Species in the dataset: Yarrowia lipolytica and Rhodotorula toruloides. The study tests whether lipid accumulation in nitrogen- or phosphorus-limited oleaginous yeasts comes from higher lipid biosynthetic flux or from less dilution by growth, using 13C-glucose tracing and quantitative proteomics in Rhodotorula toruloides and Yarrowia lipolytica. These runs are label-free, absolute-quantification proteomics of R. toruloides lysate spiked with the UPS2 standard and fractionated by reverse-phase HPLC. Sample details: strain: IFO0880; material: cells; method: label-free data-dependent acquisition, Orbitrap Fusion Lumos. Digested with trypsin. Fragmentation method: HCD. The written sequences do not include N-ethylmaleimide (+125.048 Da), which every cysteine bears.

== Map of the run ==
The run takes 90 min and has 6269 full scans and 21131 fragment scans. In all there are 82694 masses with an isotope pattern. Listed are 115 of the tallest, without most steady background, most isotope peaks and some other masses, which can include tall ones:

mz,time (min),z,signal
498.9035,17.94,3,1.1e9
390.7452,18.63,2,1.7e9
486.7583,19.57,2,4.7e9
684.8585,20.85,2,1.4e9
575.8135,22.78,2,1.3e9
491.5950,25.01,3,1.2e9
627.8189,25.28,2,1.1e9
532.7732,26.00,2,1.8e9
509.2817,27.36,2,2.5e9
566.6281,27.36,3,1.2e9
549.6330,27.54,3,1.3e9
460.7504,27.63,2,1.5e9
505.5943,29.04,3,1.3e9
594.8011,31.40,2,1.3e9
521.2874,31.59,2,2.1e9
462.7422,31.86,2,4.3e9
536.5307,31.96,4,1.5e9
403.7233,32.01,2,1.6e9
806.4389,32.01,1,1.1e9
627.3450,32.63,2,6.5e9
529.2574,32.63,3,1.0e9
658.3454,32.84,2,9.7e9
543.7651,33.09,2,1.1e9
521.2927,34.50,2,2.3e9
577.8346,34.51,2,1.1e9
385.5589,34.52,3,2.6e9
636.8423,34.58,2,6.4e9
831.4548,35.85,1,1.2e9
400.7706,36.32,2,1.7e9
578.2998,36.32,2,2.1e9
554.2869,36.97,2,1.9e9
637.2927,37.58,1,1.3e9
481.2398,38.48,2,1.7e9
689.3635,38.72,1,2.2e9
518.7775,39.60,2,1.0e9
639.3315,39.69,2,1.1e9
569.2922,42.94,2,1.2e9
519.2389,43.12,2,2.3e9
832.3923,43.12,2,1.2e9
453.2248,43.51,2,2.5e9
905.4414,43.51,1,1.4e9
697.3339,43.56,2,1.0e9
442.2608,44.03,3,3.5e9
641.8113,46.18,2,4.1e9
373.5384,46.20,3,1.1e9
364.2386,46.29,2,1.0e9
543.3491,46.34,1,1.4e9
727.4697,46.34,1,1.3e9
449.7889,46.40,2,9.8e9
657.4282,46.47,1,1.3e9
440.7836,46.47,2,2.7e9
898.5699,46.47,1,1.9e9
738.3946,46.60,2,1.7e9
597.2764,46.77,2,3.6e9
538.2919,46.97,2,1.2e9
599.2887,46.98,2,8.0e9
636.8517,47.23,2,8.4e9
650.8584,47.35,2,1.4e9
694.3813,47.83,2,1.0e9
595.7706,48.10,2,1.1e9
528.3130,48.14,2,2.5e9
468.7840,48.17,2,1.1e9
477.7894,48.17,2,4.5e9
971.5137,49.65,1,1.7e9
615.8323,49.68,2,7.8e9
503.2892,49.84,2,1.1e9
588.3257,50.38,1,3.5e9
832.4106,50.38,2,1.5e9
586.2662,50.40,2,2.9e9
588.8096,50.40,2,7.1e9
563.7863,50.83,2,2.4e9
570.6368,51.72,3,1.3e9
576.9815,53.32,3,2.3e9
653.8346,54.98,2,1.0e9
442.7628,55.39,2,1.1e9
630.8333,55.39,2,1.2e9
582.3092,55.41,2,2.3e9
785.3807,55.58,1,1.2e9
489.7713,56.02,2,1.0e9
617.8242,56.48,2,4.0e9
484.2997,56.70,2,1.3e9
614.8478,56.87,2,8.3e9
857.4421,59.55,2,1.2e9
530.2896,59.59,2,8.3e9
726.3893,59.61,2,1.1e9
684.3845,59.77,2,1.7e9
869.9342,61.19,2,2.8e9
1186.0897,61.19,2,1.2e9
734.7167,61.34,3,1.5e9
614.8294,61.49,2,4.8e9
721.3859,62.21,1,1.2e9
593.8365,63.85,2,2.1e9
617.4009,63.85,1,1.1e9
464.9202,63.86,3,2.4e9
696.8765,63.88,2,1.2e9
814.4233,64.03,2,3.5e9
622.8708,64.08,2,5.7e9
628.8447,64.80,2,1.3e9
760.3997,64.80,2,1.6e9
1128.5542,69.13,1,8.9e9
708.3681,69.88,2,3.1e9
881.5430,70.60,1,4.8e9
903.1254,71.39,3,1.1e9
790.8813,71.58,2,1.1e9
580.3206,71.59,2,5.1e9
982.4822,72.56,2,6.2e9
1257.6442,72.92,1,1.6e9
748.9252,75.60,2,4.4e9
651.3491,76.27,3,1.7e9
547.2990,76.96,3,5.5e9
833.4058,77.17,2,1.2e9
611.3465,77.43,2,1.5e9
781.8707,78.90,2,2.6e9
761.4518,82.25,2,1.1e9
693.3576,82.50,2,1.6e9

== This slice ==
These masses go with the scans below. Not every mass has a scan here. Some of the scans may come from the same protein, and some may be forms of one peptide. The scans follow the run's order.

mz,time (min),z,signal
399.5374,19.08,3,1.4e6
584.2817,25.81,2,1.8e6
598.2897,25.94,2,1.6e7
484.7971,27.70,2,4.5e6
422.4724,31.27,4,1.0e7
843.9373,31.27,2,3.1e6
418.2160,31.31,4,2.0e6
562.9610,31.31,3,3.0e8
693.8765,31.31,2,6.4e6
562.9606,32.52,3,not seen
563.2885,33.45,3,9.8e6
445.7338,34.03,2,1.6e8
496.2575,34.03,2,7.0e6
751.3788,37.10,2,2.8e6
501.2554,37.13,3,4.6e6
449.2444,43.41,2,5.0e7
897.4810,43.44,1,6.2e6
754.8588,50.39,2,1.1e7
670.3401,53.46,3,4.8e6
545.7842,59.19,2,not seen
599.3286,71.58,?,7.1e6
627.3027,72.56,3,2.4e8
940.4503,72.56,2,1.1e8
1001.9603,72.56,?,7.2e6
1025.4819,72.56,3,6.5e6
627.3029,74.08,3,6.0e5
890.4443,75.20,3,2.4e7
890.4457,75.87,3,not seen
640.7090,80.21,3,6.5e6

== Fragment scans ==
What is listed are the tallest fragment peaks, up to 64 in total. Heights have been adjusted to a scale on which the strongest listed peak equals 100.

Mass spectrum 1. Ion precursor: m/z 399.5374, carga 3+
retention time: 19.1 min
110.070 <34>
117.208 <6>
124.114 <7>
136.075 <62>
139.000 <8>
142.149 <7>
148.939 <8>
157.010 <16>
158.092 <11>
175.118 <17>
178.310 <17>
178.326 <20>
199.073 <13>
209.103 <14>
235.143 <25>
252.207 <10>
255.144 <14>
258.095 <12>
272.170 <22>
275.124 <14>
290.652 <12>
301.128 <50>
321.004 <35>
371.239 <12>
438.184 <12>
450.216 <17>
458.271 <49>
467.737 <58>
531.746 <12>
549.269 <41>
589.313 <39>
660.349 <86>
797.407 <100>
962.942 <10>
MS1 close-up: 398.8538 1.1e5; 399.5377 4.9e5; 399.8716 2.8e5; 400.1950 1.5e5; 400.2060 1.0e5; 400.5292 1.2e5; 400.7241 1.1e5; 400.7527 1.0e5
Fragment assignments: 175.118 [y1+], 272.170 [y2+], 371.239 [y3+], 458.271 [y4+], 589.313 [y5+], 660.349 [y6+], 797.407 [y7+], 467.737 [y8++], 549.269 [y9++], 158.092 [y1-NH3+], 255.144 [y2-NH3+], 235.143 [a2+], 209.103 [internal HA], 275.124 [internal HH], 301.128 [internal YH], 438.184 [internal YHH], 110.070 [Imm-H], 136.075 [Imm-Y]
Interpretation: VYHHAMSVPR
ID confidence: very high, 99%
Protein: Transferase (FGENESH: predicted gene_18.52, A0A0K3CSN3)

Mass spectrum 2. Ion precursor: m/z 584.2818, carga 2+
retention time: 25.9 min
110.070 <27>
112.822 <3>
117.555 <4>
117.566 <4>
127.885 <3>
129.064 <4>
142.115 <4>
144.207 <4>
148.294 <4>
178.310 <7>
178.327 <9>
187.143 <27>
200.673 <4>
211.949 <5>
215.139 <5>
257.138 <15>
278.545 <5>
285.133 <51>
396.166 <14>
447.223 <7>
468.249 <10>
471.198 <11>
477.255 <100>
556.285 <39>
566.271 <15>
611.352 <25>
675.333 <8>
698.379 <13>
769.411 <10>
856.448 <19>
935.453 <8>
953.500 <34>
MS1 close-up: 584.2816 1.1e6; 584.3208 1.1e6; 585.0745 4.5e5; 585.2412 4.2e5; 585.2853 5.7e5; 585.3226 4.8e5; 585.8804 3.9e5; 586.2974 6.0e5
Fragment assignments: none
Interpretation: no confident match

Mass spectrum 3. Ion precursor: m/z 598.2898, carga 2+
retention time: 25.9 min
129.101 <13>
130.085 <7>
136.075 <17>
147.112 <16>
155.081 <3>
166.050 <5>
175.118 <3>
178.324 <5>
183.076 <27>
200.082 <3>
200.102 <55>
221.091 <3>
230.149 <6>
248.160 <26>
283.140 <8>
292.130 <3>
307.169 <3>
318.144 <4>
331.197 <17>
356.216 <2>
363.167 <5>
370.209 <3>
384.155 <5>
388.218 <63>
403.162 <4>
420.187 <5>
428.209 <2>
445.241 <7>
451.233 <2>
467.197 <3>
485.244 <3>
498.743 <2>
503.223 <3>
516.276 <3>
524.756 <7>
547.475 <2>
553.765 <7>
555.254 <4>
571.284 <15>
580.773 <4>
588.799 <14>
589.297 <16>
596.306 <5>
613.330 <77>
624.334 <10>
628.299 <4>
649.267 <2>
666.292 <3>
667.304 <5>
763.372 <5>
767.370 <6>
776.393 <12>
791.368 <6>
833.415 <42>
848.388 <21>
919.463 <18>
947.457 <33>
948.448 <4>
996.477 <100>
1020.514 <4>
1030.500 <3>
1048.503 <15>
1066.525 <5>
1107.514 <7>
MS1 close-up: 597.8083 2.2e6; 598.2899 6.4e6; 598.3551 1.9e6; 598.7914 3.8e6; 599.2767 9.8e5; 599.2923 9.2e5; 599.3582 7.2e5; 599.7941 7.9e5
Fragment assignments: 147.112 [y1+], 331.197 [y3+], 445.241 [y4+], 516.276 [y5+], 613.330 [y6+], 307.169 [y6++], 776.393 [y7+], 833.415 [y8+], 996.477 [y9+], 498.743 [y9++], 200.102 [b2+], 363.167 [b3+], 420.187 [b4+], 129.101 [y1-H2O+], 130.085 [y1-NH3+], 428.209 [y4-NH3+], 596.306 [y6-NH3+], 1107.514 [y10-NH3+], 553.765 [y10-H2O++], 183.076 [b2-NH3+], 403.162 [b4-NH3+], 221.091 [internal YG], 283.140 [internal PAN], 292.130 [internal QY], 318.144 [internal GYP], 384.155 [internal YGY], 136.075 [Imm-Y]
Interpretation: AQYGYPANPSK
ID confidence: very high, 99%
Protein: Proteophosphoglycan ppg4 (FGENESH: predicted gene_7.513, A0A0K3CHZ7)

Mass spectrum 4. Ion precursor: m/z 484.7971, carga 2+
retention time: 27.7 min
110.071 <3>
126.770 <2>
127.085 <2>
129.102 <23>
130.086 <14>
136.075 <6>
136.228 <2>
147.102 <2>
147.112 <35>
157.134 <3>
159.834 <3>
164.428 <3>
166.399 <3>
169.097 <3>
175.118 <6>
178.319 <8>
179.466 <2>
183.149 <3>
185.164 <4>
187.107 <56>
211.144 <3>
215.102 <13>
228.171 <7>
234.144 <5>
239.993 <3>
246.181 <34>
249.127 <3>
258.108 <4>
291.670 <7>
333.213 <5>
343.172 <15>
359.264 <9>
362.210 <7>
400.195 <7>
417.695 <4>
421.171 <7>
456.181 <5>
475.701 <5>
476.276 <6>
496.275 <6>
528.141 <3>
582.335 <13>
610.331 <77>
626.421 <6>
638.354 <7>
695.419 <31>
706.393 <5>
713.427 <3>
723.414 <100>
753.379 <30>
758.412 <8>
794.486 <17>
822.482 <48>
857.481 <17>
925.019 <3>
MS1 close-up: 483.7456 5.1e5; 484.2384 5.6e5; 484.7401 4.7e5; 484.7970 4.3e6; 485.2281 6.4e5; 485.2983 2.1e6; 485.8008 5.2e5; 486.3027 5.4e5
Fragment assignments: 147.112 [y1+], 246.181 [y2+], 359.264 [y3+], 626.421 [y6+], 343.172 [b3+], 400.195 [b4+], 249.127 [b5++], 610.331 [b6+], 723.414 [b7+], 362.210 [b7++], 822.482 [b8+], 129.102 [y1-H2O+], 130.086 [y1-NH3+], 228.171 [y2-H2O+], 706.393 [b7-NH3+], 582.335 [a6+], 695.419 [a7+], 794.486 [a8+], 183.149 [internal PI-CO], 211.144 [internal PI]
Interpretation: RADGPIIVK
ID confidence: high, 95%
Protein: Cyclin-domain containing protein (AAT19DRAFT_9770, A0A2T0A0X8)

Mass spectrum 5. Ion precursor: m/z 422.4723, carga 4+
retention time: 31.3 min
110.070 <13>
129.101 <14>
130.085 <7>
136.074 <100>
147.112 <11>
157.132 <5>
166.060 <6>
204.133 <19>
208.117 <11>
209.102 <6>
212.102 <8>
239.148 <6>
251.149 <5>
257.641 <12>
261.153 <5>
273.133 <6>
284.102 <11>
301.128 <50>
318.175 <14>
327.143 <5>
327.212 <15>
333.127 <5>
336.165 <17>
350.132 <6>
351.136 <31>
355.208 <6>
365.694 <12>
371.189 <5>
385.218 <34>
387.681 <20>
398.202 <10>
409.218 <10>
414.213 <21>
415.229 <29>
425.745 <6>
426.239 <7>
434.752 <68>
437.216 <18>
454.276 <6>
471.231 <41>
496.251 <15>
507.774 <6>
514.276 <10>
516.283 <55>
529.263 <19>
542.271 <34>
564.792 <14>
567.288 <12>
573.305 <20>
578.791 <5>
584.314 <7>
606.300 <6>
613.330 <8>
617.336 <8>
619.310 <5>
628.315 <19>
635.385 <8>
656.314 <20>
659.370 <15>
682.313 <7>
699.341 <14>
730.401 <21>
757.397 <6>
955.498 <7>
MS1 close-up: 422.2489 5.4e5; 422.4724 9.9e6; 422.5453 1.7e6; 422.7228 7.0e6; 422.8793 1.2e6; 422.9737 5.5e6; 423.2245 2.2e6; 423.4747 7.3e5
Fragment assignments: 147.112 [y1+], 204.133 [y2+], 318.175 [y3+], 415.229 [y4+], 208.117 [y4++], 613.330 [y6+], 385.218 [y7++], 434.752 [y8++], 573.305 [y10++], 301.128 [b2+], 414.213 [b3+], 471.231 [b4+], 542.271 [b5+], 656.314 [b6+], 129.101 [y1-H2O+], 130.085 [y1-NH3+], 398.202 [y4-NH3+], 425.745 [y8-H2O++], 426.239 [y8-NH3++], 507.774 [y9-NH3++], 564.792 [y10-NH3++], 529.263 [b9-NH3++], 628.315 [b11-NH3++], 273.133 [a2+], 514.276 [a5+], 212.102 [internal PN], 251.149 [internal HL], 355.208 [internal RPT], 454.276 [internal VRPT], 110.070 [Imm-H], 136.074 [Imm-Y]
Interpretation: YHLGANYVRPTPNGK
ID confidence: very high, 99%
Protein: 2-oxoglutarate dehydrogenase, mitochondrial (FGENESH: predicted gene_11.277, A0A0K3CN74)

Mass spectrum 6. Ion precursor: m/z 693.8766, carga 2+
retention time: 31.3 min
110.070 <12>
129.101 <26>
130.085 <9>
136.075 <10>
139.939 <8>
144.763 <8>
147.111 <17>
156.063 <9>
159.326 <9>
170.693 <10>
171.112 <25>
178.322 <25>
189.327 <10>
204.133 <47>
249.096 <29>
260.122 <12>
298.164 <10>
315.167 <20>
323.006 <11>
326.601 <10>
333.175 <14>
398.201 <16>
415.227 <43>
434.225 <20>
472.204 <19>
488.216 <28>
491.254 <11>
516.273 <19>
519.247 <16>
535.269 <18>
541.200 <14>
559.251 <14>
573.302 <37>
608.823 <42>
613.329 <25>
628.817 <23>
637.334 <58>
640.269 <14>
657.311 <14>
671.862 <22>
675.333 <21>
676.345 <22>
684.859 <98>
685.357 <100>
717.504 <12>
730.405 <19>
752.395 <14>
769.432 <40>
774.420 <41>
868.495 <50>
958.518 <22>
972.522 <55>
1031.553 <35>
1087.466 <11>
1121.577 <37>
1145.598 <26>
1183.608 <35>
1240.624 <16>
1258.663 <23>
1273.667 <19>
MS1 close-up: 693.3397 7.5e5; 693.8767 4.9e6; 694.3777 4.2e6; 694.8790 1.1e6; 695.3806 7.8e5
Against scan 5, this peptide measures about 300.12 Da lighter. Recurring here: scan 5's y1+, y2+, y4+, y6+ and y10++. Shifted by that mass: that scan's b4+ to 171.112 (b2+ here).
Fragment assignments: 147.111 [y1+], 204.133 [y2+], 415.227 [y4+], 516.273 [y5+], 613.329 [y6+], 769.432 [y7+], 868.495 [y8+], 1031.553 [y9+], 1145.598 [y10+], 573.302 [y10++], 608.823 [y11++], 1273.667 [y12+], 637.334 [y12++], 171.112 [b2+], 519.247 [b5+], 774.420 [b7+], 972.522 [b9+], 1183.608 [b11+], 1240.624 [b12+], 129.101 [y1-H2O+], 130.085 [y1-NH3+], 398.201 [y4-NH3+], 298.164 [y6-H2O++], 752.395 [y7-NH3+], 628.817 [y12-NH3++], 684.859 [precursor-H2O++], 685.357 [precursor-NH3++], 136.075 [Imm-Y]
Interpretation: LGANYVRPTPNGK
ID confidence: very high, 99%
Protein: 2-oxoglutarate dehydrogenase, mitochondrial (FGENESH: predicted gene_11.277, A0A0K3CN74)

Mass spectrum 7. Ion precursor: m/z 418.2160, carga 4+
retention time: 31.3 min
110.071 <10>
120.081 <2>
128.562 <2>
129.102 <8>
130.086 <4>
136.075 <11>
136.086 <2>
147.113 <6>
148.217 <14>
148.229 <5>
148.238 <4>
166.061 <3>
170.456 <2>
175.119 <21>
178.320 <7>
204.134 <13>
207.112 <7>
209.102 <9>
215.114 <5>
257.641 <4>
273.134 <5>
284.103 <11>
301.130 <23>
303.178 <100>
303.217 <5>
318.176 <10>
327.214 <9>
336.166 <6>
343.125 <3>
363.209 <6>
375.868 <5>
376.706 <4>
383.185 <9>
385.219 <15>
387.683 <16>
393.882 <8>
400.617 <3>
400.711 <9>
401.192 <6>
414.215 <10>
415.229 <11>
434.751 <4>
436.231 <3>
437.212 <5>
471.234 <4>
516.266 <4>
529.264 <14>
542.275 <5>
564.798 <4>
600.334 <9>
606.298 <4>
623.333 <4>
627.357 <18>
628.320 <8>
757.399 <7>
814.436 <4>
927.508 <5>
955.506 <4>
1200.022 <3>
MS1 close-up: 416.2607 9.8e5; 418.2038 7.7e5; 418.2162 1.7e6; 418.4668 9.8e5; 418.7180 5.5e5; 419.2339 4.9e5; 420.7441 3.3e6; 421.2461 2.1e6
Relative to scan 5, this peptide measures about 17.03 Da lighter. The peaks in common include that scan's b4+, b5+, y1+, y2+, y3+, y4+, y7++ and y8++. Moved by the same mass, divided by the ion's charge: that scan's y10++ to 564.798.
Fragment assignments: 147.113 [y1+], 204.134 [y2+], 318.176 [y3+], 415.229 [y4+], 385.219 [y7++], 434.751 [y8++], 564.798 [y10++], 301.130 [b2+], 414.215 [b3+], 471.234 [b4+], 542.275 [b5+], 529.264 [b9++], 628.320 [b11++], 129.102 [y1-H2O+], 130.086 [y1-NH3+], 376.706 [y7-NH3++], 273.134 [a2+], 110.071 [Imm-H], 136.075 [Imm-Y]
Interpretation: YHLGAN[Ammonia-loss]YVRPTPNGK
ID confidence: moderate, 70%
Protein: 2-oxoglutarate dehydrogenase, mitochondrial (FGENESH: predicted gene_11.277, A0A0K3CN74), if the peptide is right

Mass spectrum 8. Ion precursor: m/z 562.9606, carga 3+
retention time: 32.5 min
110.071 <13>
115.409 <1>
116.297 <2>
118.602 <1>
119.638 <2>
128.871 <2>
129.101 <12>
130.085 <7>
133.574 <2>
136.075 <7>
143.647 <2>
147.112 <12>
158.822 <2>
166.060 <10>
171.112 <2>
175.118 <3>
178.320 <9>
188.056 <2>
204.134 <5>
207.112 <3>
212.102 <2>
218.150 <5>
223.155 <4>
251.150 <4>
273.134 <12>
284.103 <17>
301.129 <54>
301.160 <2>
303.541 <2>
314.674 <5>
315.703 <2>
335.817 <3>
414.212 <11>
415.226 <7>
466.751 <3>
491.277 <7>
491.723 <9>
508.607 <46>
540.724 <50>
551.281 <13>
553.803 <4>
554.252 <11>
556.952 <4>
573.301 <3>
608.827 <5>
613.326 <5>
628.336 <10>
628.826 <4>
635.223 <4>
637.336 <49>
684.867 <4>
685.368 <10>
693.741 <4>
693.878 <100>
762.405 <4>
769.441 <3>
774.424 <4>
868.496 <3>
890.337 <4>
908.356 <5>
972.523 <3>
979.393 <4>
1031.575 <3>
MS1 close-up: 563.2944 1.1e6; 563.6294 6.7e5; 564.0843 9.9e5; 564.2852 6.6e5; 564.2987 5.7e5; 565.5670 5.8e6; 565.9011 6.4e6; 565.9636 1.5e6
The same neutral mass as scan 5, in a different charge state. Shared peaks include that scan's b2+, b3+, y1+, y2+, y4+, y6+ and y10++.
Fragment assignments: 147.112 [y1+], 204.134 [y2+], 415.226 [y4+], 613.326 [y6+], 769.441 [y7+], 868.496 [y8+], 1031.575 [y9+], 573.301 [y10++], 608.827 [y11++], 637.336 [y12++], 693.878 [y13++], 762.405 [y14++], 508.607 [y14+++], 301.129 [b2+], 414.212 [b3+], 685.368 [b12++], 129.101 [y1-H2O+], 130.085 [y1-NH3+], 628.336 [y12-H2O++], 628.826 [y12-NH3++], 684.867 [y13-H2O++], 273.134 [a2+], 556.952 [precursor-H2O+++], 171.112 [internal LG], 212.102 [internal PN], 223.155 [internal HL-CO], 251.150 [internal HL], 110.071 [Imm-H], 136.075 [Imm-Y]
Interpretation: YHLGANYVRPTPNGK
ID confidence: very high, 99%
Protein: 2-oxoglutarate dehydrogenase, mitochondrial (FGENESH: predicted gene_11.277, A0A0K3CN74)

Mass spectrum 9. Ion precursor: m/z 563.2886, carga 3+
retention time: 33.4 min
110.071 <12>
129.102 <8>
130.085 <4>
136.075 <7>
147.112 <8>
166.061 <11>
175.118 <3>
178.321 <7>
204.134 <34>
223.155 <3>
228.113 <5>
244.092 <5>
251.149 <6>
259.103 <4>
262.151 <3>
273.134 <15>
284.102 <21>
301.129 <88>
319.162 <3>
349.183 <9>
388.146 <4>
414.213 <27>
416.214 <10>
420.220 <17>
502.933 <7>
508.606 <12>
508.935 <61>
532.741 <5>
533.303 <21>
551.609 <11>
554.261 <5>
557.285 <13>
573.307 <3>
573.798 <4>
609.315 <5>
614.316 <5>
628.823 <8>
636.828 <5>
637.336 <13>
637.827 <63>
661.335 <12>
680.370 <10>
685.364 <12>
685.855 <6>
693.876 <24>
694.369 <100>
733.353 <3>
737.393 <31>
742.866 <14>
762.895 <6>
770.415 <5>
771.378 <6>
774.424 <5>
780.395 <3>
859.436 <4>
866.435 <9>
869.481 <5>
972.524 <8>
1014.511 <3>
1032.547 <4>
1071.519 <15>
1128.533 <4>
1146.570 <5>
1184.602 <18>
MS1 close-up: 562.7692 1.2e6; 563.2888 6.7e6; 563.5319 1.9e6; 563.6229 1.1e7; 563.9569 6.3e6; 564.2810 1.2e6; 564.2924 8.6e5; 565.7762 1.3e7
Relative to scan 5, the neutral mass is about 0.98 Da heavier. The peaks in common include scan 5's b2+, b3+, y1+ and y2+. Shifted by that mass, divided by the ion's charge: scan 5's y3+ to 319.162, y4+ to 416.214, y6+ to 614.316, y10++ to 573.798.
Fragment assignments: 147.112 [y1+], 204.134 [y2+], 319.162 [y3+], 416.214 [y4+], 614.316 [y6+], 770.415 [y7+], 869.481 [y8+], 1032.547 [y9+], 573.798 [y10++], 609.315 [y11++], 637.827 [y12++], 694.369 [y13++], 762.895 [y14++], 508.935 [y14+++], 301.129 [b2+], 414.213 [b3+], 636.828 [b11++], 742.866 [b13++], 771.378 [b14++], 129.102 [y1-H2O+], 130.085 [y1-NH3+], 628.823 [y12-H2O++], 685.855 [y13-NH3++], 273.134 [a2+], 557.285 [precursor-H2O+++], 223.155 [internal HL-CO], 251.149 [internal HL], 110.071 [Imm-H], 136.075 [Imm-Y]
Interpretation: YHLGANYVRPTPN[Deamidated]GK
ID confidence: very high, 99%
Protein: 2-oxoglutarate dehydrogenase, mitochondrial (FGENESH: predicted gene_11.277, A0A0K3CN74)

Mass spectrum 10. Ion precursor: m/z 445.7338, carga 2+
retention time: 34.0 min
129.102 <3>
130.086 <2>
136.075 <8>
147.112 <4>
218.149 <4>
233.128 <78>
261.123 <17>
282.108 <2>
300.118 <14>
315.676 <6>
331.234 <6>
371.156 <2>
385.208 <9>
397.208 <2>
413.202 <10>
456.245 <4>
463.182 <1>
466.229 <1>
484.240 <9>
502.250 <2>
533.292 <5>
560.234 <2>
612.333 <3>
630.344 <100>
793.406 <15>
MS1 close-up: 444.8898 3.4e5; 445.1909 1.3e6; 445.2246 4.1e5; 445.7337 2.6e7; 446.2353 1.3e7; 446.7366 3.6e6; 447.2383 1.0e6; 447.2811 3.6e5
Fragment assignments: 147.112 [y1+], 218.149 [y2+], 331.234 [y3+], 533.292 [y5+], 630.344 [y6+], 315.676 [y6++], 793.406 [y7+], 397.208 [y7++], 261.123 [b2+], 560.234 [b5+], 129.102 [y1-H2O+], 130.086 [y1-NH3+], 612.333 [y6-H2O+], 233.128 [a2+], 282.108 [internal PSD-H2O], 300.118 [internal PSD], 413.202 [internal PSDI], 463.182 [internal YPSD], 484.240 [internal PSDIA], 136.075 [Imm-Y]
Interpretation: PYPSDIAK
ID confidence: moderate, 80%
Alternative assignments: PYPSDLAK, very low, 20%
Protein: 2-oxoglutarate dehydrogenase, mitochondrial (FGENESH: predicted gene_11.277, A0A0K3CN74)

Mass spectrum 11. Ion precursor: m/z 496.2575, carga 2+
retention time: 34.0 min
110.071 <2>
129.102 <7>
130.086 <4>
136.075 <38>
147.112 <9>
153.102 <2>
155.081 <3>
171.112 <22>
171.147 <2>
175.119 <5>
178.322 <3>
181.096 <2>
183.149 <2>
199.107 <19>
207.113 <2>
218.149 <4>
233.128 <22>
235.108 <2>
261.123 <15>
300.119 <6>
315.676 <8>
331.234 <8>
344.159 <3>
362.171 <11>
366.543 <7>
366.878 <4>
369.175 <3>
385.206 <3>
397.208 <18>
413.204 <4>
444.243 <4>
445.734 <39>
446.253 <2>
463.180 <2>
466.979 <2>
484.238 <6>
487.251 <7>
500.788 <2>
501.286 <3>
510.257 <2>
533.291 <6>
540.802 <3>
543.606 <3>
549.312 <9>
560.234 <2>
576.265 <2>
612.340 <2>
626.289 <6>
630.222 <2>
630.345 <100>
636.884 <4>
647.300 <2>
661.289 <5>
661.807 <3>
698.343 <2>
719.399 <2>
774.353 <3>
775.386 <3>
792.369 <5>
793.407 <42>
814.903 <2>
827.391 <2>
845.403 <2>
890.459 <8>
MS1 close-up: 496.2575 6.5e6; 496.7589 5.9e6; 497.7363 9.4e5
Fragment assignments: 147.112 [y1+], 218.149 [y2+], 331.234 [y3+], 533.291 [y5+], 630.345 [y6+], 315.676 [y6++], 793.407 [y7+], 397.208 [y7++], 890.459 [y8+], 445.734 [y8++], 199.107 [b2+], 362.171 [b3+], 661.289 [b6+], 845.403 [b8+], 129.102 [y1-H2O+], 130.086 [y1-NH3+], 612.340 [y6-H2O+], 181.096 [b2-H2O+], 344.159 [b3-H2O+], 827.391 [b8-H2O+], 171.112 [a2+], 487.251 [precursor-H2O++], 233.128 [internal PY-CO], 261.123 [internal PY], 300.119 [internal PSD], 413.204 [internal PSDI], 463.180 [internal YPSD], 484.238 [internal PSDIA], 560.234 [internal PYPSD], 136.075 [Imm-Y]
Interpretation: TPYPSDIAK
ID confidence: moderate, 80%
Alternative assignments: TPYPSDLAK, very low, 20%
Protein: 2-oxoglutarate dehydrogenase, mitochondrial (FGENESH: predicted gene_11.277, A0A0K3CN74)

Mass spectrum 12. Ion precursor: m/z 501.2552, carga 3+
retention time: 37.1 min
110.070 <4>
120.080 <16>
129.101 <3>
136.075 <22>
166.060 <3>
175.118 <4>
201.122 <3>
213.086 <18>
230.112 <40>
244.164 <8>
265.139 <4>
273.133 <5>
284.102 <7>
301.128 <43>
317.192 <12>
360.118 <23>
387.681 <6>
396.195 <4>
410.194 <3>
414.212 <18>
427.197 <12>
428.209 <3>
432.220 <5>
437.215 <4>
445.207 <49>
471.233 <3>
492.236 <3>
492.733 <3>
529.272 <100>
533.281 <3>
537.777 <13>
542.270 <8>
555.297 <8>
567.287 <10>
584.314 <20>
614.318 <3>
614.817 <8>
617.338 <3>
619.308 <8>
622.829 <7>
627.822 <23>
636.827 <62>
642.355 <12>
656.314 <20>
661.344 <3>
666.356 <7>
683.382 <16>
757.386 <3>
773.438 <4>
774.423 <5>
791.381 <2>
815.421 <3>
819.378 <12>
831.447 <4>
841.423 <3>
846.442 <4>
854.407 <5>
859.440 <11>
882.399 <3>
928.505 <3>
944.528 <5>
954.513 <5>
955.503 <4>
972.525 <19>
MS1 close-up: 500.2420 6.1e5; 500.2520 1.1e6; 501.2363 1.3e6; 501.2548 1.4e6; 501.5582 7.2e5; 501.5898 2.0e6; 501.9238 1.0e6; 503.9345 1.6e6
Relative to scan 8, this peptide measures about 185.12 Da lighter. Recurring here: that scan's b2+ and b3+. Moved by the same mass: that scan's y4+ to 230.112 (y2+ here), y6+ to 428.209 (y4+ here), y7+ to 584.314 (y5+ here), y8+ to 683.382 (y6+ here), y9+ to 846.442 (y7+ here).
Fragment assignments: 230.112 [y2+], 428.209 [y4+], 584.314 [y5+], 683.382 [y6+], 846.442 [y7+], 301.128 [b2+], 414.212 [b3+], 471.233 [b4+], 542.270 [b5+], 656.314 [b6+], 819.378 [b7+], 410.194 [b7++], 537.777 [b9++], 636.827 [b11++], 213.086 [y2-NH3+], 567.287 [y5-NH3+], 666.356 [y6-NH3+], 627.822 [b11-H2O++], 273.133 [a2+], 791.381 [a7+], 533.281 [internal NYVR], 110.070 [Imm-H], 136.075 [Imm-Y]
Interpretation: YHLGANYVRPTPN
ID confidence: very high, 99%
Protein: 2-oxoglutarate dehydrogenase, mitochondrial (FGENESH: predicted gene_11.277, A0A0K3CN74)

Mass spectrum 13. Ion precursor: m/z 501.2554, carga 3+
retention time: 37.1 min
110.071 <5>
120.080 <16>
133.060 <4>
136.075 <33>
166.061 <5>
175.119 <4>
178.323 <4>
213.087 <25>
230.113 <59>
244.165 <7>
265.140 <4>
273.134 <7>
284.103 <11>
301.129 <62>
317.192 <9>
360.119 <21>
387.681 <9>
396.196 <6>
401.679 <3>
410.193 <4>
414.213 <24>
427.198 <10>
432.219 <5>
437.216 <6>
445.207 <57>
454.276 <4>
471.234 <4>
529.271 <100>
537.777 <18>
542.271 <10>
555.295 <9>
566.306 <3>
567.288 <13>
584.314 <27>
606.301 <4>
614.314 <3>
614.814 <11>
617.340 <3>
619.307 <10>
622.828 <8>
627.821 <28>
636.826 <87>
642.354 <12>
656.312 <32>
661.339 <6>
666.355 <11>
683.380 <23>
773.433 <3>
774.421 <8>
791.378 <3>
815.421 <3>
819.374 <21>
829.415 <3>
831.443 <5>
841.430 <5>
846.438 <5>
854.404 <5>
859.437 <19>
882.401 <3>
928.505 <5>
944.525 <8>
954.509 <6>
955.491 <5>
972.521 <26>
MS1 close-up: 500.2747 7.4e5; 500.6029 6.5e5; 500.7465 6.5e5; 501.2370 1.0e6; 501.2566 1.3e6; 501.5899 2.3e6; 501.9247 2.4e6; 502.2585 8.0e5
The same precursor as scan 12 and at about the same time. Recurring here: scan 12's b7+, b7++, b9++, b11++, y2+, y5+, y6+ and y7+.
Fragment assignments: 133.060 [y1+], 230.113 [y2+], 584.314 [y5+], 683.380 [y6+], 846.438 [y7+], 301.129 [b2+], 414.213 [b3+], 471.234 [b4+], 542.271 [b5+], 656.312 [b6+], 819.374 [b7+], 410.193 [b7++], 537.777 [b9++], 636.826 [b11++], 213.087 [y2-NH3+], 566.306 [y5-H2O+], 567.288 [y5-NH3+], 666.355 [y6-NH3+], 829.415 [y7-NH3+], 661.339 [y12-NH3++], 401.679 [b7-NH3++], 627.821 [b11-H2O++], 273.134 [a2+], 791.378 [a7+], 454.276 [internal VRPT], 110.071 [Imm-H], 136.075 [Imm-Y]
Interpretation: YHLGANYVRPTPN
ID confidence: very high, 99%
Protein: 2-oxoglutarate dehydrogenase, mitochondrial (FGENESH: predicted gene_11.277, A0A0K3CN74)

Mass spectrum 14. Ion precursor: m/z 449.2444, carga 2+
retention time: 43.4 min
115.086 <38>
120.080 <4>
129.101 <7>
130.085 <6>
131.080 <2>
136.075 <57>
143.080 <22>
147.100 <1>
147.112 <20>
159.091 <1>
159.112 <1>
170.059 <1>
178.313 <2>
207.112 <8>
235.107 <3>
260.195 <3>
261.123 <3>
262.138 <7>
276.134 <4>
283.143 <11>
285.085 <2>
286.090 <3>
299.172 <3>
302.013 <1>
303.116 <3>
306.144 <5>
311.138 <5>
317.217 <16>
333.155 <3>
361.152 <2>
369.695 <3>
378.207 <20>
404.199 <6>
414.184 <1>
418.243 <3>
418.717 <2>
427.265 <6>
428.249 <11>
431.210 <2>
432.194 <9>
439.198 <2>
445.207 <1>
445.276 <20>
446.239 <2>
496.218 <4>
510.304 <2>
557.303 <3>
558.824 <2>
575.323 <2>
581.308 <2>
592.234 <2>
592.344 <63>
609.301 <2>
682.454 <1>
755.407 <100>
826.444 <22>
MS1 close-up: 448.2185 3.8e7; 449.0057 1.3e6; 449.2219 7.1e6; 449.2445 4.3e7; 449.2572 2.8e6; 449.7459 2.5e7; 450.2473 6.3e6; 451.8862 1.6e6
Fragment assignments: 147.112 [y1+], 260.195 [y2+], 317.217 [y3+], 445.276 [y4+], 592.344 [y5+], 755.407 [y6+], 378.207 [y6++], 826.444 [y7+], 143.080 [b2+], 306.144 [b3+], 129.101 [y1-H2O+], 130.085 [y1-NH3+], 427.265 [y4-H2O+], 428.249 [y4-NH3+], 575.323 [y5-NH3+], 369.695 [y6-NH3++], 115.086 [a2+], 207.112 [internal AY-CO], 235.107 [internal AY], 276.134 [internal FQ], 283.143 [internal YF-CO], 299.172 [internal QGL], 311.138 [internal YF], 333.155 [internal FQG], 439.198 [internal YFQ], 446.239 [internal FQGL], 496.218 [internal YFQG], 120.080 [Imm-F], 136.075 [Imm-Y]
Interpretation: AAYFQGLK
ID confidence: very high, 99%
Protein: 2-oxoglutarate dehydrogenase, mitochondrial (FGENESH: predicted gene_11.277, A0A0K3CN74)

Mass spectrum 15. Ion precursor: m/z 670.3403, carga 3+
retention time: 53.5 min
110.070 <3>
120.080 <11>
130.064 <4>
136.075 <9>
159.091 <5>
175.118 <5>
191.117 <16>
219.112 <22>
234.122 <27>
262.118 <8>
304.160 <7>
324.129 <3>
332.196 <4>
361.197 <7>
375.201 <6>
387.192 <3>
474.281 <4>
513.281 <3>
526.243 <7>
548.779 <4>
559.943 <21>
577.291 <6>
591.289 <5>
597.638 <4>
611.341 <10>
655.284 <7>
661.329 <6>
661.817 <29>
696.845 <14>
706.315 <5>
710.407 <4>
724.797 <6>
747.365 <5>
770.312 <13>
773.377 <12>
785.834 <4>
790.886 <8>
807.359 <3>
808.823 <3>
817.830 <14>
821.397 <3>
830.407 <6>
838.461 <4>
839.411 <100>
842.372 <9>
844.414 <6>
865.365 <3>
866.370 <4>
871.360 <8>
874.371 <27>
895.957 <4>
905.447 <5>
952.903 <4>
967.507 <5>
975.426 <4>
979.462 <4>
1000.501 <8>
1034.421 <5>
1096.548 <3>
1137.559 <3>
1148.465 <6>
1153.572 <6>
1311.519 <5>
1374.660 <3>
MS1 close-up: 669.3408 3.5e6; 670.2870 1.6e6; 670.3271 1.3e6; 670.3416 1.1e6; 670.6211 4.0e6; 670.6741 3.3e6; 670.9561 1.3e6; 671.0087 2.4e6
Fragment assignments: 175.118 [y1+], 304.160 [y2+], 773.377 [y7+], 387.192 [y7++], 844.414 [y8+], 1000.501 [y10+], 1137.559 [y11+], 696.845 [y14++], 747.365 [y15++], 790.886 [y16++], 839.411 [y17++], 559.943 [y17+++], 895.957 [y18++], 597.638 [y18+++], 219.112 [b2+], 332.196 [b3+], 1374.660 [y14-H2O+], 830.407 [y17-H2O++], 191.117 [a2+], 110.070 [Imm-H], 120.080 [Imm-F]
Interpretation: AFIPSTPASHGVAPGLSDER
ID confidence: very high, 99%
Protein: BY PROTMAP: gi|472583513|gb|EMS21146.1| nuclear export factor [Rhodosporidium toruloides NP11] gi|647396875|emb|CDR39524.1| RHTO0S04e06040g1_1 [Rhodosporidium toruloides] (FGENESH: predicted gene_1.251, A0A0K3C7G2)
Likely interfering peptide: NFLGEHYNYTDEGM[Oxidation]FR [z=3] - 262.118 [b2+], 375.201 [b3+], 526.243 [y4+], 655.284 [y5+], 770.312 [y6+], 871.360 [y7+], 975.426 [b8+], 1034.421 [y8+], 1148.465 [y9+], 1311.519 [y10+]

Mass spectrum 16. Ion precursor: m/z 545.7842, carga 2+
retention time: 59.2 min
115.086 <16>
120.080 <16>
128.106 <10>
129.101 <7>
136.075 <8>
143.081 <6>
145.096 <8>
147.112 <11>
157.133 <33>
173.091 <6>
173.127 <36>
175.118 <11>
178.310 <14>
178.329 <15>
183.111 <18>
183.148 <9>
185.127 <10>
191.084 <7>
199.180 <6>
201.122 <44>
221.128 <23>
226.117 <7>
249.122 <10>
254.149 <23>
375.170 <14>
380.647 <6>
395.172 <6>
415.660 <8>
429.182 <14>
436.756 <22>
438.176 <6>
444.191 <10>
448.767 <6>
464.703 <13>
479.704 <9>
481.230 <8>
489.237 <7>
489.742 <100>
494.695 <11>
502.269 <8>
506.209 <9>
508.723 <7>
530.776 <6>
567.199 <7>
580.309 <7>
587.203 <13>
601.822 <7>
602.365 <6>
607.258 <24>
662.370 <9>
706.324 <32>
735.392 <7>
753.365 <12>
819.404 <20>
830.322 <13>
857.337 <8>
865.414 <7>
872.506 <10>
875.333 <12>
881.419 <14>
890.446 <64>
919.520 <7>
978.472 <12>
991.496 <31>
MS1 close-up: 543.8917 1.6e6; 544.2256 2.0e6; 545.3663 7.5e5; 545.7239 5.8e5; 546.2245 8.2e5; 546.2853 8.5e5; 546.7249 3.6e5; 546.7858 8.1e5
Fragment assignments: 147.112 [y1+], 375.170 [y2+], 506.209 [y3+], 607.258 [y4+], 706.324 [y5+], 819.404 [y6+], 890.446 [y7+], 991.496 [y8+], 201.122 [b2+], 129.101 [y1-H2O+], 183.111 [b2-H2O+], 254.149 [b3-H2O+], 173.127 [a2+]
Interpretation: VTALVTMCK
ID confidence: very high, 99%
Protein: BY PROTMAP: gi|472583513|gb|EMS21146.1| nuclear export factor [Rhodosporidium toruloides NP11] gi|647396875|emb|CDR39524.1| RHTO0S04e06040g1_1 [Rhodosporidium toruloides] (FGENESH: predicted gene_1.251, A0A0K3C7G2)

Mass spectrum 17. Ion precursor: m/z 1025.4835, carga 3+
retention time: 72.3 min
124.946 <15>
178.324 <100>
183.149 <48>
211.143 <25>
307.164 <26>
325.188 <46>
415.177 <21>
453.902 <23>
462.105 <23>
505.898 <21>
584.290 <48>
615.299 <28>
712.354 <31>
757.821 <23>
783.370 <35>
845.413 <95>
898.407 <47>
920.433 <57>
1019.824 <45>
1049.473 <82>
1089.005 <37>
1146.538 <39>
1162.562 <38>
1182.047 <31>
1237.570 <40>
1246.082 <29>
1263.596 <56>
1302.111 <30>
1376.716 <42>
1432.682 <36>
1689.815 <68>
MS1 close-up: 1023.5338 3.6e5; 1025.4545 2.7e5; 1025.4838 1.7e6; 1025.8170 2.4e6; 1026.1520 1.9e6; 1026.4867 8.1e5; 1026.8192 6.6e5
Fragment assignments: 920.433 [y7+], 1049.473 [y8+], 1162.562 [y9+], 1263.596 [y10+], 1689.815 [y14+], 845.413 [y14++], 1089.005 [y19++], 1182.047 [y21++], 1246.082 [y22++], 1432.682 [y25++], 211.143 [b2+], 325.188 [b3+], 584.290 [b5+], 712.354 [b6+], 783.370 [b7+], 898.407 [b8+], 1146.538 [b21++], 1237.570 [y22-NH3++], 183.149 [a2+], 1019.824 [precursor-NH3+++]
Interpretation: PLNMQQADLDASTPSELTIEHYGWTEK
ID confidence: high, 90%
Protein: 2-oxoglutarate dehydrogenase, mitochondrial (FGENESH: predicted gene_11.277, A0A0K3CN74)

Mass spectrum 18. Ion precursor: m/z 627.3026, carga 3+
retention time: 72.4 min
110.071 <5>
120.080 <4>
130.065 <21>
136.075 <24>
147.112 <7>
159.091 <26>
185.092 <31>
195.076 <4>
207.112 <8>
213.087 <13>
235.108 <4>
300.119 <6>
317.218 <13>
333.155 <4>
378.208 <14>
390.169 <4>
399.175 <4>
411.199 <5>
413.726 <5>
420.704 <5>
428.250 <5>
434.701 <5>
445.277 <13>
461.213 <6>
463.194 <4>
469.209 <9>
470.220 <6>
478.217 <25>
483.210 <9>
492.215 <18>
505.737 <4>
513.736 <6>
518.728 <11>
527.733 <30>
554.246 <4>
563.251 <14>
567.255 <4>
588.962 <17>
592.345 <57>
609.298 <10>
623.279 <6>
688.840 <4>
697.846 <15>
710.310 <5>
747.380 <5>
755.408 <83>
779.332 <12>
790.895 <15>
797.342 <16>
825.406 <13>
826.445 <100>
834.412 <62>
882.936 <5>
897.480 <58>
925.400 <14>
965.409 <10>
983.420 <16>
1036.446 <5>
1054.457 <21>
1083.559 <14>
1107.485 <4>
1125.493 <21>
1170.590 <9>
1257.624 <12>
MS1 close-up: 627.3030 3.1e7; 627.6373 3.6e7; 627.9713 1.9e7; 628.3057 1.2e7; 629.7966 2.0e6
Compared with scan 14, this peptide measures about 982.41 Da heavier. Recurring here: that scan's y1+, y3+, y4+, y5+, y6+, y6++ and y7+. Shifted by that mass: that scan's b2+ to 1125.493 (b11+ here).
Fragment assignments: 147.112 [y1+], 317.218 [y3+], 445.277 [y4+], 592.345 [y5+], 755.408 [y6+], 378.208 [y6++], 826.445 [y7+], 413.726 [y7++], 897.480 [y8+], 1083.559 [y9+], 1170.590 [y10+], 1257.624 [y11+], 697.846 [y12++], 747.380 [y13++], 790.895 [y14++], 834.412 [y15++], 882.936 [y16++], 588.962 [y16+++], 213.087 [b2+], 300.119 [b3+], 623.279 [b6+], 710.310 [b7+], 797.342 [b8+], 399.175 [b8++], 983.420 [b9+], 492.215 [b9++], 1054.457 [b10+], 527.733 [b10++], 1125.493 [b11+], 563.251 [b11++], 428.250 [y4-NH3+], 688.840 [y12-H2O++], 825.406 [y15-H2O++], 195.076 [b2-H2O+], 779.332 [b8-H2O+], 390.169 [b8-H2O++], 965.409 [b9-H2O+], 483.210 [b9-H2O++], 1036.446 [b10-H2O+], 518.728 [b10-H2O++], 1107.485 [b11-H2O+], 554.246 [b11-H2O++], 185.092 [a2+], 207.112 [internal AY-CO], 235.108 [internal AY], 333.155 [internal FQG], 411.199 [internal SSVH], 110.071 [Imm-H], 120.080 [Imm-F], 136.075 [Imm-Y], 159.091 [Imm-W]
Interpretation: DPSSVHSSWAAYFQGLK
ID confidence: very high, 99%
Protein: 2-oxoglutarate dehydrogenase, mitochondrial (FGENESH: predicted gene_11.277, A0A0K3CN74)

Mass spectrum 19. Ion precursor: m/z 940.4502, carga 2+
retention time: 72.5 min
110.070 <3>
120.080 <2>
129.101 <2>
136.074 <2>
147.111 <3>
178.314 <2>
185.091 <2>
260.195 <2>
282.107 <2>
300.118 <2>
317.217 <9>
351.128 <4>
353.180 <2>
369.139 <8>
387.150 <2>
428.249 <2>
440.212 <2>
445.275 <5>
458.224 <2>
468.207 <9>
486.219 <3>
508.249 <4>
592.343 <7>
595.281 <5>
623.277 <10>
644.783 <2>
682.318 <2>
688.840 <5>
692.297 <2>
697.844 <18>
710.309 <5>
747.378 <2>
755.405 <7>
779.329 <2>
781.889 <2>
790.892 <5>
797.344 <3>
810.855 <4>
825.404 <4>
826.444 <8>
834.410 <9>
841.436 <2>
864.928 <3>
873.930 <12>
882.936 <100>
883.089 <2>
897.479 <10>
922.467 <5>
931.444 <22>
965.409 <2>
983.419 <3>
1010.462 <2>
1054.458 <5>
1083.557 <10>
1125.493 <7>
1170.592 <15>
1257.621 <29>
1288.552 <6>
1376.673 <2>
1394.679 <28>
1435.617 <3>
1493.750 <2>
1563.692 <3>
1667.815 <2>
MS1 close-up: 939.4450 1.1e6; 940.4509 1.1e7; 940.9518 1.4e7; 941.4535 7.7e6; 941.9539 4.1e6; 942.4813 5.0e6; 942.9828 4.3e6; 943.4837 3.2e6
The same neutral mass as scan 18, in a different charge state and at about the same time. The peaks in common include that scan's y9+, y10+, y11+, y12++, y13++, y14++, y15++ and y16++.
Fragment assignments: 147.111 [y1+], 260.195 [y2+], 317.217 [y3+], 445.275 [y4+], 592.343 [y5+], 755.405 [y6+], 826.444 [y7+], 897.479 [y8+], 1083.557 [y9+], 1170.592 [y10+], 1257.621 [y11+], 1394.679 [y12+], 697.844 [y12++], 1493.750 [y13+], 747.378 [y13++], 790.892 [y14++], 1667.815 [y15+], 834.410 [y15++], 882.936 [y16++], 300.118 [b3+], 387.150 [b4+], 486.219 [b5+], 623.277 [b6+], 710.309 [b7+], 797.344 [b8+], 983.419 [b9+], 1054.458 [b10+], 1125.493 [b11+], 1288.552 [b12+], 644.783 [b12++], 1435.617 [b13+], 1563.692 [b14+], 810.855 [b15++], 129.101 [y1-H2O+], 428.249 [y4-NH3+], 1376.673 [y12-H2O+], 688.840 [y12-H2O++], 781.889 [y14-H2O++], 825.404 [y15-H2O++], 873.930 [y16-H2O++], 282.107 [b3-H2O+], 369.139 [b4-H2O+], 468.207 [b5-H2O+], 692.297 [b7-H2O+], 779.329 [b8-H2O+], 965.409 [b9-H2O+], 185.091 [a2+], 458.224 [a5+], 595.281 [a6+], 682.318 [a7+], 931.444 [precursor-H2O++], 508.249 [internal PSSVH], 110.070 [Imm-H], 120.080 [Imm-F], 136.074 [Imm-Y]
Interpretation: DPSSVHSSWAAYFQGLK
ID confidence: very high, 99%
Protein: 2-oxoglutarate dehydrogenase, mitochondrial (FGENESH: predicted gene_11.277, A0A0K3CN74)

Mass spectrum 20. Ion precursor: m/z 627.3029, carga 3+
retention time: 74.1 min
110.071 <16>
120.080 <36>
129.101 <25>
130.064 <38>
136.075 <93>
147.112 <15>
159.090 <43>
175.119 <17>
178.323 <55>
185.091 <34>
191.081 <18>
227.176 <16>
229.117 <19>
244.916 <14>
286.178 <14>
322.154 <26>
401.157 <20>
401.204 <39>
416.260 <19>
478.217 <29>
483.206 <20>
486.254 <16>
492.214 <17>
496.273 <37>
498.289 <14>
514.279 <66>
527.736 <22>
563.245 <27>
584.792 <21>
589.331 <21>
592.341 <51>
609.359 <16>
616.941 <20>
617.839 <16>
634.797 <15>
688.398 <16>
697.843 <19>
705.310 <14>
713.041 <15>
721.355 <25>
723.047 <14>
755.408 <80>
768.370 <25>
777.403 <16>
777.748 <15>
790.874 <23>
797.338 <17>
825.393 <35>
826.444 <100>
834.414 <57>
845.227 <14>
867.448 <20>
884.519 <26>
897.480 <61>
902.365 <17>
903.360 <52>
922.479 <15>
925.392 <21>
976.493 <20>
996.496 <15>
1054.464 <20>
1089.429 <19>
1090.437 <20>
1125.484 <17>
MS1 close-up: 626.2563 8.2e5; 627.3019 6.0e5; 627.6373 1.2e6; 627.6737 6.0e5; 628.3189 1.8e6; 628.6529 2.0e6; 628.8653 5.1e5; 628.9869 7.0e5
Same precursor as scan 18, but 2 min later. Shared peaks include that scan's b11++, y1+, y5+, y6+, y7+, y8+, y12++ and y15++.
Fragment assignments: 147.112 [y1+], 592.341 [y5+], 755.408 [y6+], 826.444 [y7+], 897.480 [y8+], 697.843 [y12++], 834.414 [y15++], 797.338 [b8+], 492.214 [b9++], 1054.464 [b10+], 527.736 [b10++], 1125.484 [b11+], 563.245 [b11++], 129.101 [y1-H2O+], 825.393 [y15-H2O++], 483.206 [b9-H2O++], 185.091 [a2+], 110.071 [Imm-H], 120.080 [Imm-F], 136.075 [Imm-Y], 159.090 [Imm-W]
Interpretation: DPSSVHSSWAAYFQGLK
ID confidence: very high, 99%
Protein: 2-oxoglutarate dehydrogenase, mitochondrial (FGENESH: predicted gene_11.277, A0A0K3CN74)

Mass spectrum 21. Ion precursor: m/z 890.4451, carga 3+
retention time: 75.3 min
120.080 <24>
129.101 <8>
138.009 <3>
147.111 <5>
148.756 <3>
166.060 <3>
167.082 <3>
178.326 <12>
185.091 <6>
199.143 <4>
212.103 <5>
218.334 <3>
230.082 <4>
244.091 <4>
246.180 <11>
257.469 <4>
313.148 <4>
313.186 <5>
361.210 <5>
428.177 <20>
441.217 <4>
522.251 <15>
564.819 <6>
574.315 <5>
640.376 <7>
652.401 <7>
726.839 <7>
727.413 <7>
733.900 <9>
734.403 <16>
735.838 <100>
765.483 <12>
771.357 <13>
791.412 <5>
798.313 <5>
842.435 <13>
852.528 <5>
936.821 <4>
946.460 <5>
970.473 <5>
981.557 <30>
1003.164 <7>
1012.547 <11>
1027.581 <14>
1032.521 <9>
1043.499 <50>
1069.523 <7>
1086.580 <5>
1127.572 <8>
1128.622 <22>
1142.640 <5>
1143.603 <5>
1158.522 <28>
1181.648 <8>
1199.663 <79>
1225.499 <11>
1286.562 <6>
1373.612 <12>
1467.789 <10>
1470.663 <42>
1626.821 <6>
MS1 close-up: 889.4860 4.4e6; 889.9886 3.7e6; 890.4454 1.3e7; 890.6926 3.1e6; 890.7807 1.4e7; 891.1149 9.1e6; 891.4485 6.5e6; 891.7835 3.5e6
Fragment assignments: 147.111 [y1+], 246.180 [y2+], 361.210 [y3+], 574.315 [y6+], 946.460 [y9+], 1043.499 [y10+], 522.251 [y10++], 1158.522 [y11+], 1286.562 [y12+], 1373.612 [y13+], 1470.663 [y14+], 735.838 [y14++], 771.357 [y15++], 652.401 [b6+], 765.483 [b7+], 852.528 [b8+], 981.557 [b9+], 1128.622 [b10+], 564.819 [b10++], 1199.663 [b11+], 1626.821 [b15+], 129.101 [y1-H2O+], 726.839 [y14-H2O++], 1181.648 [b11-H2O+], 167.082 [internal PS-H2O], 185.091 [internal PS], 212.103 [internal PN], 244.091 [internal QD], 313.148 [internal PSQ], 428.177 [internal PSQD], 120.080 [Imm-F]
Interpretation: KPIEAILSEFAPSQDPNEEAAADVK
ID confidence: very high, 99%
Protein: 2-oxoglutarate dehydrogenase, mitochondrial (FGENESH: predicted gene_11.277, A0A0K3CN74)

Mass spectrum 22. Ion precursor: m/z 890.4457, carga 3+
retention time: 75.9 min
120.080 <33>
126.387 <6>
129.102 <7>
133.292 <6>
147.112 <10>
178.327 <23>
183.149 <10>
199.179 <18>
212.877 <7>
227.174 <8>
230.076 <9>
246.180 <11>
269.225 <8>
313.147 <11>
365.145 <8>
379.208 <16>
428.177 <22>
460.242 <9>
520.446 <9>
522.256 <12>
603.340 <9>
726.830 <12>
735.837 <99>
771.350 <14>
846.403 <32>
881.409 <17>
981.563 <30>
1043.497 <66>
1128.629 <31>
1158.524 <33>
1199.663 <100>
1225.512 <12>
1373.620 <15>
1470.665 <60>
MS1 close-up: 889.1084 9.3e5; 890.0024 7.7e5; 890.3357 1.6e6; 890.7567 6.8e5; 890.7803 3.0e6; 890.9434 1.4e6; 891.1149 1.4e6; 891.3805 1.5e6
Same precursor as scan 21. Shared peaks include that scan's y2+, y10+, y10++, y11+, y13+, y14+, y14++ and y15++.
Fragment assignments: 147.112 [y1+], 246.180 [y2+], 1043.497 [y10+], 522.256 [y10++], 1158.524 [y11+], 1373.620 [y13+], 1470.665 [y14+], 735.837 [y14++], 771.350 [y15++], 981.563 [b9+], 1128.629 [b10+], 1199.663 [b11+], 129.102 [y1-H2O+], 726.830 [y14-H2O++], 199.179 [internal IL-CO], 227.174 [internal IL], 313.147 [internal PSQ], 428.177 [internal PSQD], 120.080 [Imm-F]
Interpretation: KPIEAILSEFAPSQDPNEEAAADVK
ID confidence: high, 90%
Protein: 2-oxoglutarate dehydrogenase, mitochondrial (FGENESH: predicted gene_11.277, A0A0K3CN74)

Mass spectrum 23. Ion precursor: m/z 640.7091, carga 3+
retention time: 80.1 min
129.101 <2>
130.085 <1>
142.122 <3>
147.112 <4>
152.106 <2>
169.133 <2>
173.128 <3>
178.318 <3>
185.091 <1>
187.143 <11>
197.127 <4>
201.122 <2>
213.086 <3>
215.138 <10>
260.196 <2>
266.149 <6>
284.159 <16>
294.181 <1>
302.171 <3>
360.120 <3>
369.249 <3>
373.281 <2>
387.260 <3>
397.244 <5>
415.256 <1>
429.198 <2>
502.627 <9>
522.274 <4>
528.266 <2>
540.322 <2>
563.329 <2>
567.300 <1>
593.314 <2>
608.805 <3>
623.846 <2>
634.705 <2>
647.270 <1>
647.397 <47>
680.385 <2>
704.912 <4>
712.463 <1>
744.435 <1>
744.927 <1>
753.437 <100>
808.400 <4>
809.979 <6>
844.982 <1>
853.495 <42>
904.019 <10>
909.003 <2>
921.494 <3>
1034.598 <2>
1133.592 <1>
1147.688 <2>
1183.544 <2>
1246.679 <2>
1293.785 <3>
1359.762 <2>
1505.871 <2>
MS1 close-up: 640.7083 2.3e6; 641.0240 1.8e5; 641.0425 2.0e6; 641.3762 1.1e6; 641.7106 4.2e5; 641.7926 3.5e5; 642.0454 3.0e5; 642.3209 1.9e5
Fragment assignments: 147.112 [y1+], 260.196 [y2+], 373.281 [y3+], 187.143 [y3++], 712.463 [y6+], 1293.785 [y11+], 647.397 [y11++], 704.912 [y12++], 1505.871 [y13+], 753.437 [y13++], 809.979 [y14++], 540.322 [y14+++], 853.495 [y15++], 904.019 [y16++], 215.138 [b2+], 302.171 [b3+], 415.256 [b4+], 129.101 [y1-H2O+], 130.085 [y1-NH3+], 744.435 [y13-H2O++], 744.927 [y13-NH3++], 844.982 [y15-NH3++], 197.127 [b2-H2O+], 284.159 [b3-H2O+], 397.244 [b4-H2O+], 387.260 [a4+], 634.705 [precursor-H2O+++], 173.128 [internal SL-CO], 185.091 [internal PD-CO], 201.122 [internal SL], 213.086 [internal PD]
Interpretation: LTSLPDPNTIRPLEILK
ID confidence: very high, 99%
Protein: BY PROTMAP: gi|472583513|gb|EMS21146.1| nuclear export factor [Rhodosporidium toruloides NP11] gi|647396875|emb|CDR39524.1| RHTO0S04e06040g1_1 [Rhodosporidium toruloides] (FGENESH: predicted gene_1.251, A0A0K3C7G2)

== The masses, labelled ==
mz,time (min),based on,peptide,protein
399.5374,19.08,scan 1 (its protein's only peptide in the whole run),VYHHAMSVPR,Transferase (A0A0K3CSN3) (rests on one peptide)
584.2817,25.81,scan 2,unknown,-
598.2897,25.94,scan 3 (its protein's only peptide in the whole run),AQYGYPANPSK,Proteophosphoglycan ppg4 (A0A0K3CHZ7) (rests on one peptide)
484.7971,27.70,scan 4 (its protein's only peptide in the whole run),RADGPIIVK,Cyclin-domain containing protein (A0A2T0A0X8) (rests on one peptide)
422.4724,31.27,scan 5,YHLGANYVRPTPNGK,"2-oxoglutarate dehydrogenase, mitochondrial (A0A0K3CN74)"
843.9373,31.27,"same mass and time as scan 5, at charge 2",YHLGANYVRPTPNGK,"2-oxoglutarate dehydrogenase, mitochondrial (A0A0K3CN74)"
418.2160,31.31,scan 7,YHLGAN[Ammonia-loss]YVRPTPNGK (uncertain),"2-oxoglutarate dehydrogenase, mitochondrial (A0A0K3CN74), if the peptide is right"
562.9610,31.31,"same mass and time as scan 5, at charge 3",YHLGANYVRPTPNGK,"2-oxoglutarate dehydrogenase, mitochondrial (A0A0K3CN74)"
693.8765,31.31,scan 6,LGANYVRPTPNGK,"2-oxoglutarate dehydrogenase, mitochondrial (A0A0K3CN74)"
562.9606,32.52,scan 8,YHLGANYVRPTPNGK,"2-oxoglutarate dehydrogenase, mitochondrial (A0A0K3CN74)"
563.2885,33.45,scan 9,YHLGANYVRPTPN[Deamidated]GK,"2-oxoglutarate dehydrogenase, mitochondrial (A0A0K3CN74)"
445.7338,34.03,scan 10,PYPSDIAK (I or L uncertain),"2-oxoglutarate dehydrogenase, mitochondrial (A0A0K3CN74)"
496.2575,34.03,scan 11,TPYPSDIAK (I or L uncertain),"2-oxoglutarate dehydrogenase, mitochondrial (A0A0K3CN74)"
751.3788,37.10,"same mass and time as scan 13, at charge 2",YHLGANYVRPTPN,"2-oxoglutarate dehydrogenase, mitochondrial (A0A0K3CN74)"
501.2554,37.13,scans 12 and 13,YHLGANYVRPTPN,"2-oxoglutarate dehydrogenase, mitochondrial (A0A0K3CN74)"
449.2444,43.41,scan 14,AAYFQGLK,"2-oxoglutarate dehydrogenase, mitochondrial (A0A0K3CN74)"
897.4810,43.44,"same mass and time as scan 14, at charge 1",AAYFQGLK,"2-oxoglutarate dehydrogenase, mitochondrial (A0A0K3CN74)"
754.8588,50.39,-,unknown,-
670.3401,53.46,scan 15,AFIPSTPASHGVAPGLSDER,BY PROTMAP: gi|472583513|gb|EMS21146.1| nuclear export factor [Rhodosporidium toruloides NP11] gi|647396875|emb|CDR39524.1| RHTO0S04e06040g1_1 [Rhodosporidium toruloides] (A0A0K3C7G2)
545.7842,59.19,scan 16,VTALVTMCK,BY PROTMAP: gi|472583513|gb|EMS21146.1| nuclear export factor [Rhodosporidium toruloides NP11] gi|647396875|emb|CDR39524.1| RHTO0S04e06040g1_1 [Rhodosporidium toruloides] (A0A0K3C7G2)
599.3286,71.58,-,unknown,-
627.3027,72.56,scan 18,DPSSVHSSWAAYFQGLK,"2-oxoglutarate dehydrogenase, mitochondrial (A0A0K3CN74)"
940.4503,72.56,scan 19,DPSSVHSSWAAYFQGLK,"2-oxoglutarate dehydrogenase, mitochondrial (A0A0K3CN74)"
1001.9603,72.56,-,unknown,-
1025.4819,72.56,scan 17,PLNMQQADLDASTPSELTIEHYGWTEK,"2-oxoglutarate dehydrogenase, mitochondrial (A0A0K3CN74)"
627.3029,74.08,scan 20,DPSSVHSSWAAYFQGLK,"2-oxoglutarate dehydrogenase, mitochondrial (A0A0K3CN74)"
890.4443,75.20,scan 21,KPIEAILSEFAPSQDPNEEAAADVK,"2-oxoglutarate dehydrogenase, mitochondrial (A0A0K3CN74)"
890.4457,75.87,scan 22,KPIEAILSEFAPSQDPNEEAAADVK,"2-oxoglutarate dehydrogenase, mitochondrial (A0A0K3CN74)"
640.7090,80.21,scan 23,LTSLPDPNTIRPLEILK,BY PROTMAP: gi|472583513|gb|EMS21146.1| nuclear export factor [Rhodosporidium toruloides NP11] gi|647396875|emb|CDR39524.1| RHTO0S04e06040g1_1 [Rhodosporidium toruloides] (A0A0K3C7G2)

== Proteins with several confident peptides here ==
- Scans 5, 6, 8, 9, 10, 11, 12, 13, 14, 17, 18, 19, 20, 21 and 22: 9 peptides of 2-oxoglutarate dehydrogenase, mitochondrial (FGENESH: predicted gene_11.277, A0A0K3CN74). These scans cover residues 182-198, 258-284, 431-470 and 564-572 of its 1141 residues. Scan 7 may belong here too.
- Scans 15, 16 and 23: 3 peptides of BY PROTMAP: gi|472583513|gb|EMS21146.1| nuclear export factor [Rhodosporidium toruloides NP11] gi|647396875|emb|CDR39524.1| RHTO0S04e06040g1_1 [Rhodosporidium toruloides] (FGENESH: predicted gene_1.251, A0A0K3C7G2). These scans cover residues 67-86, 170-186 and 344-352 of its 425 residues.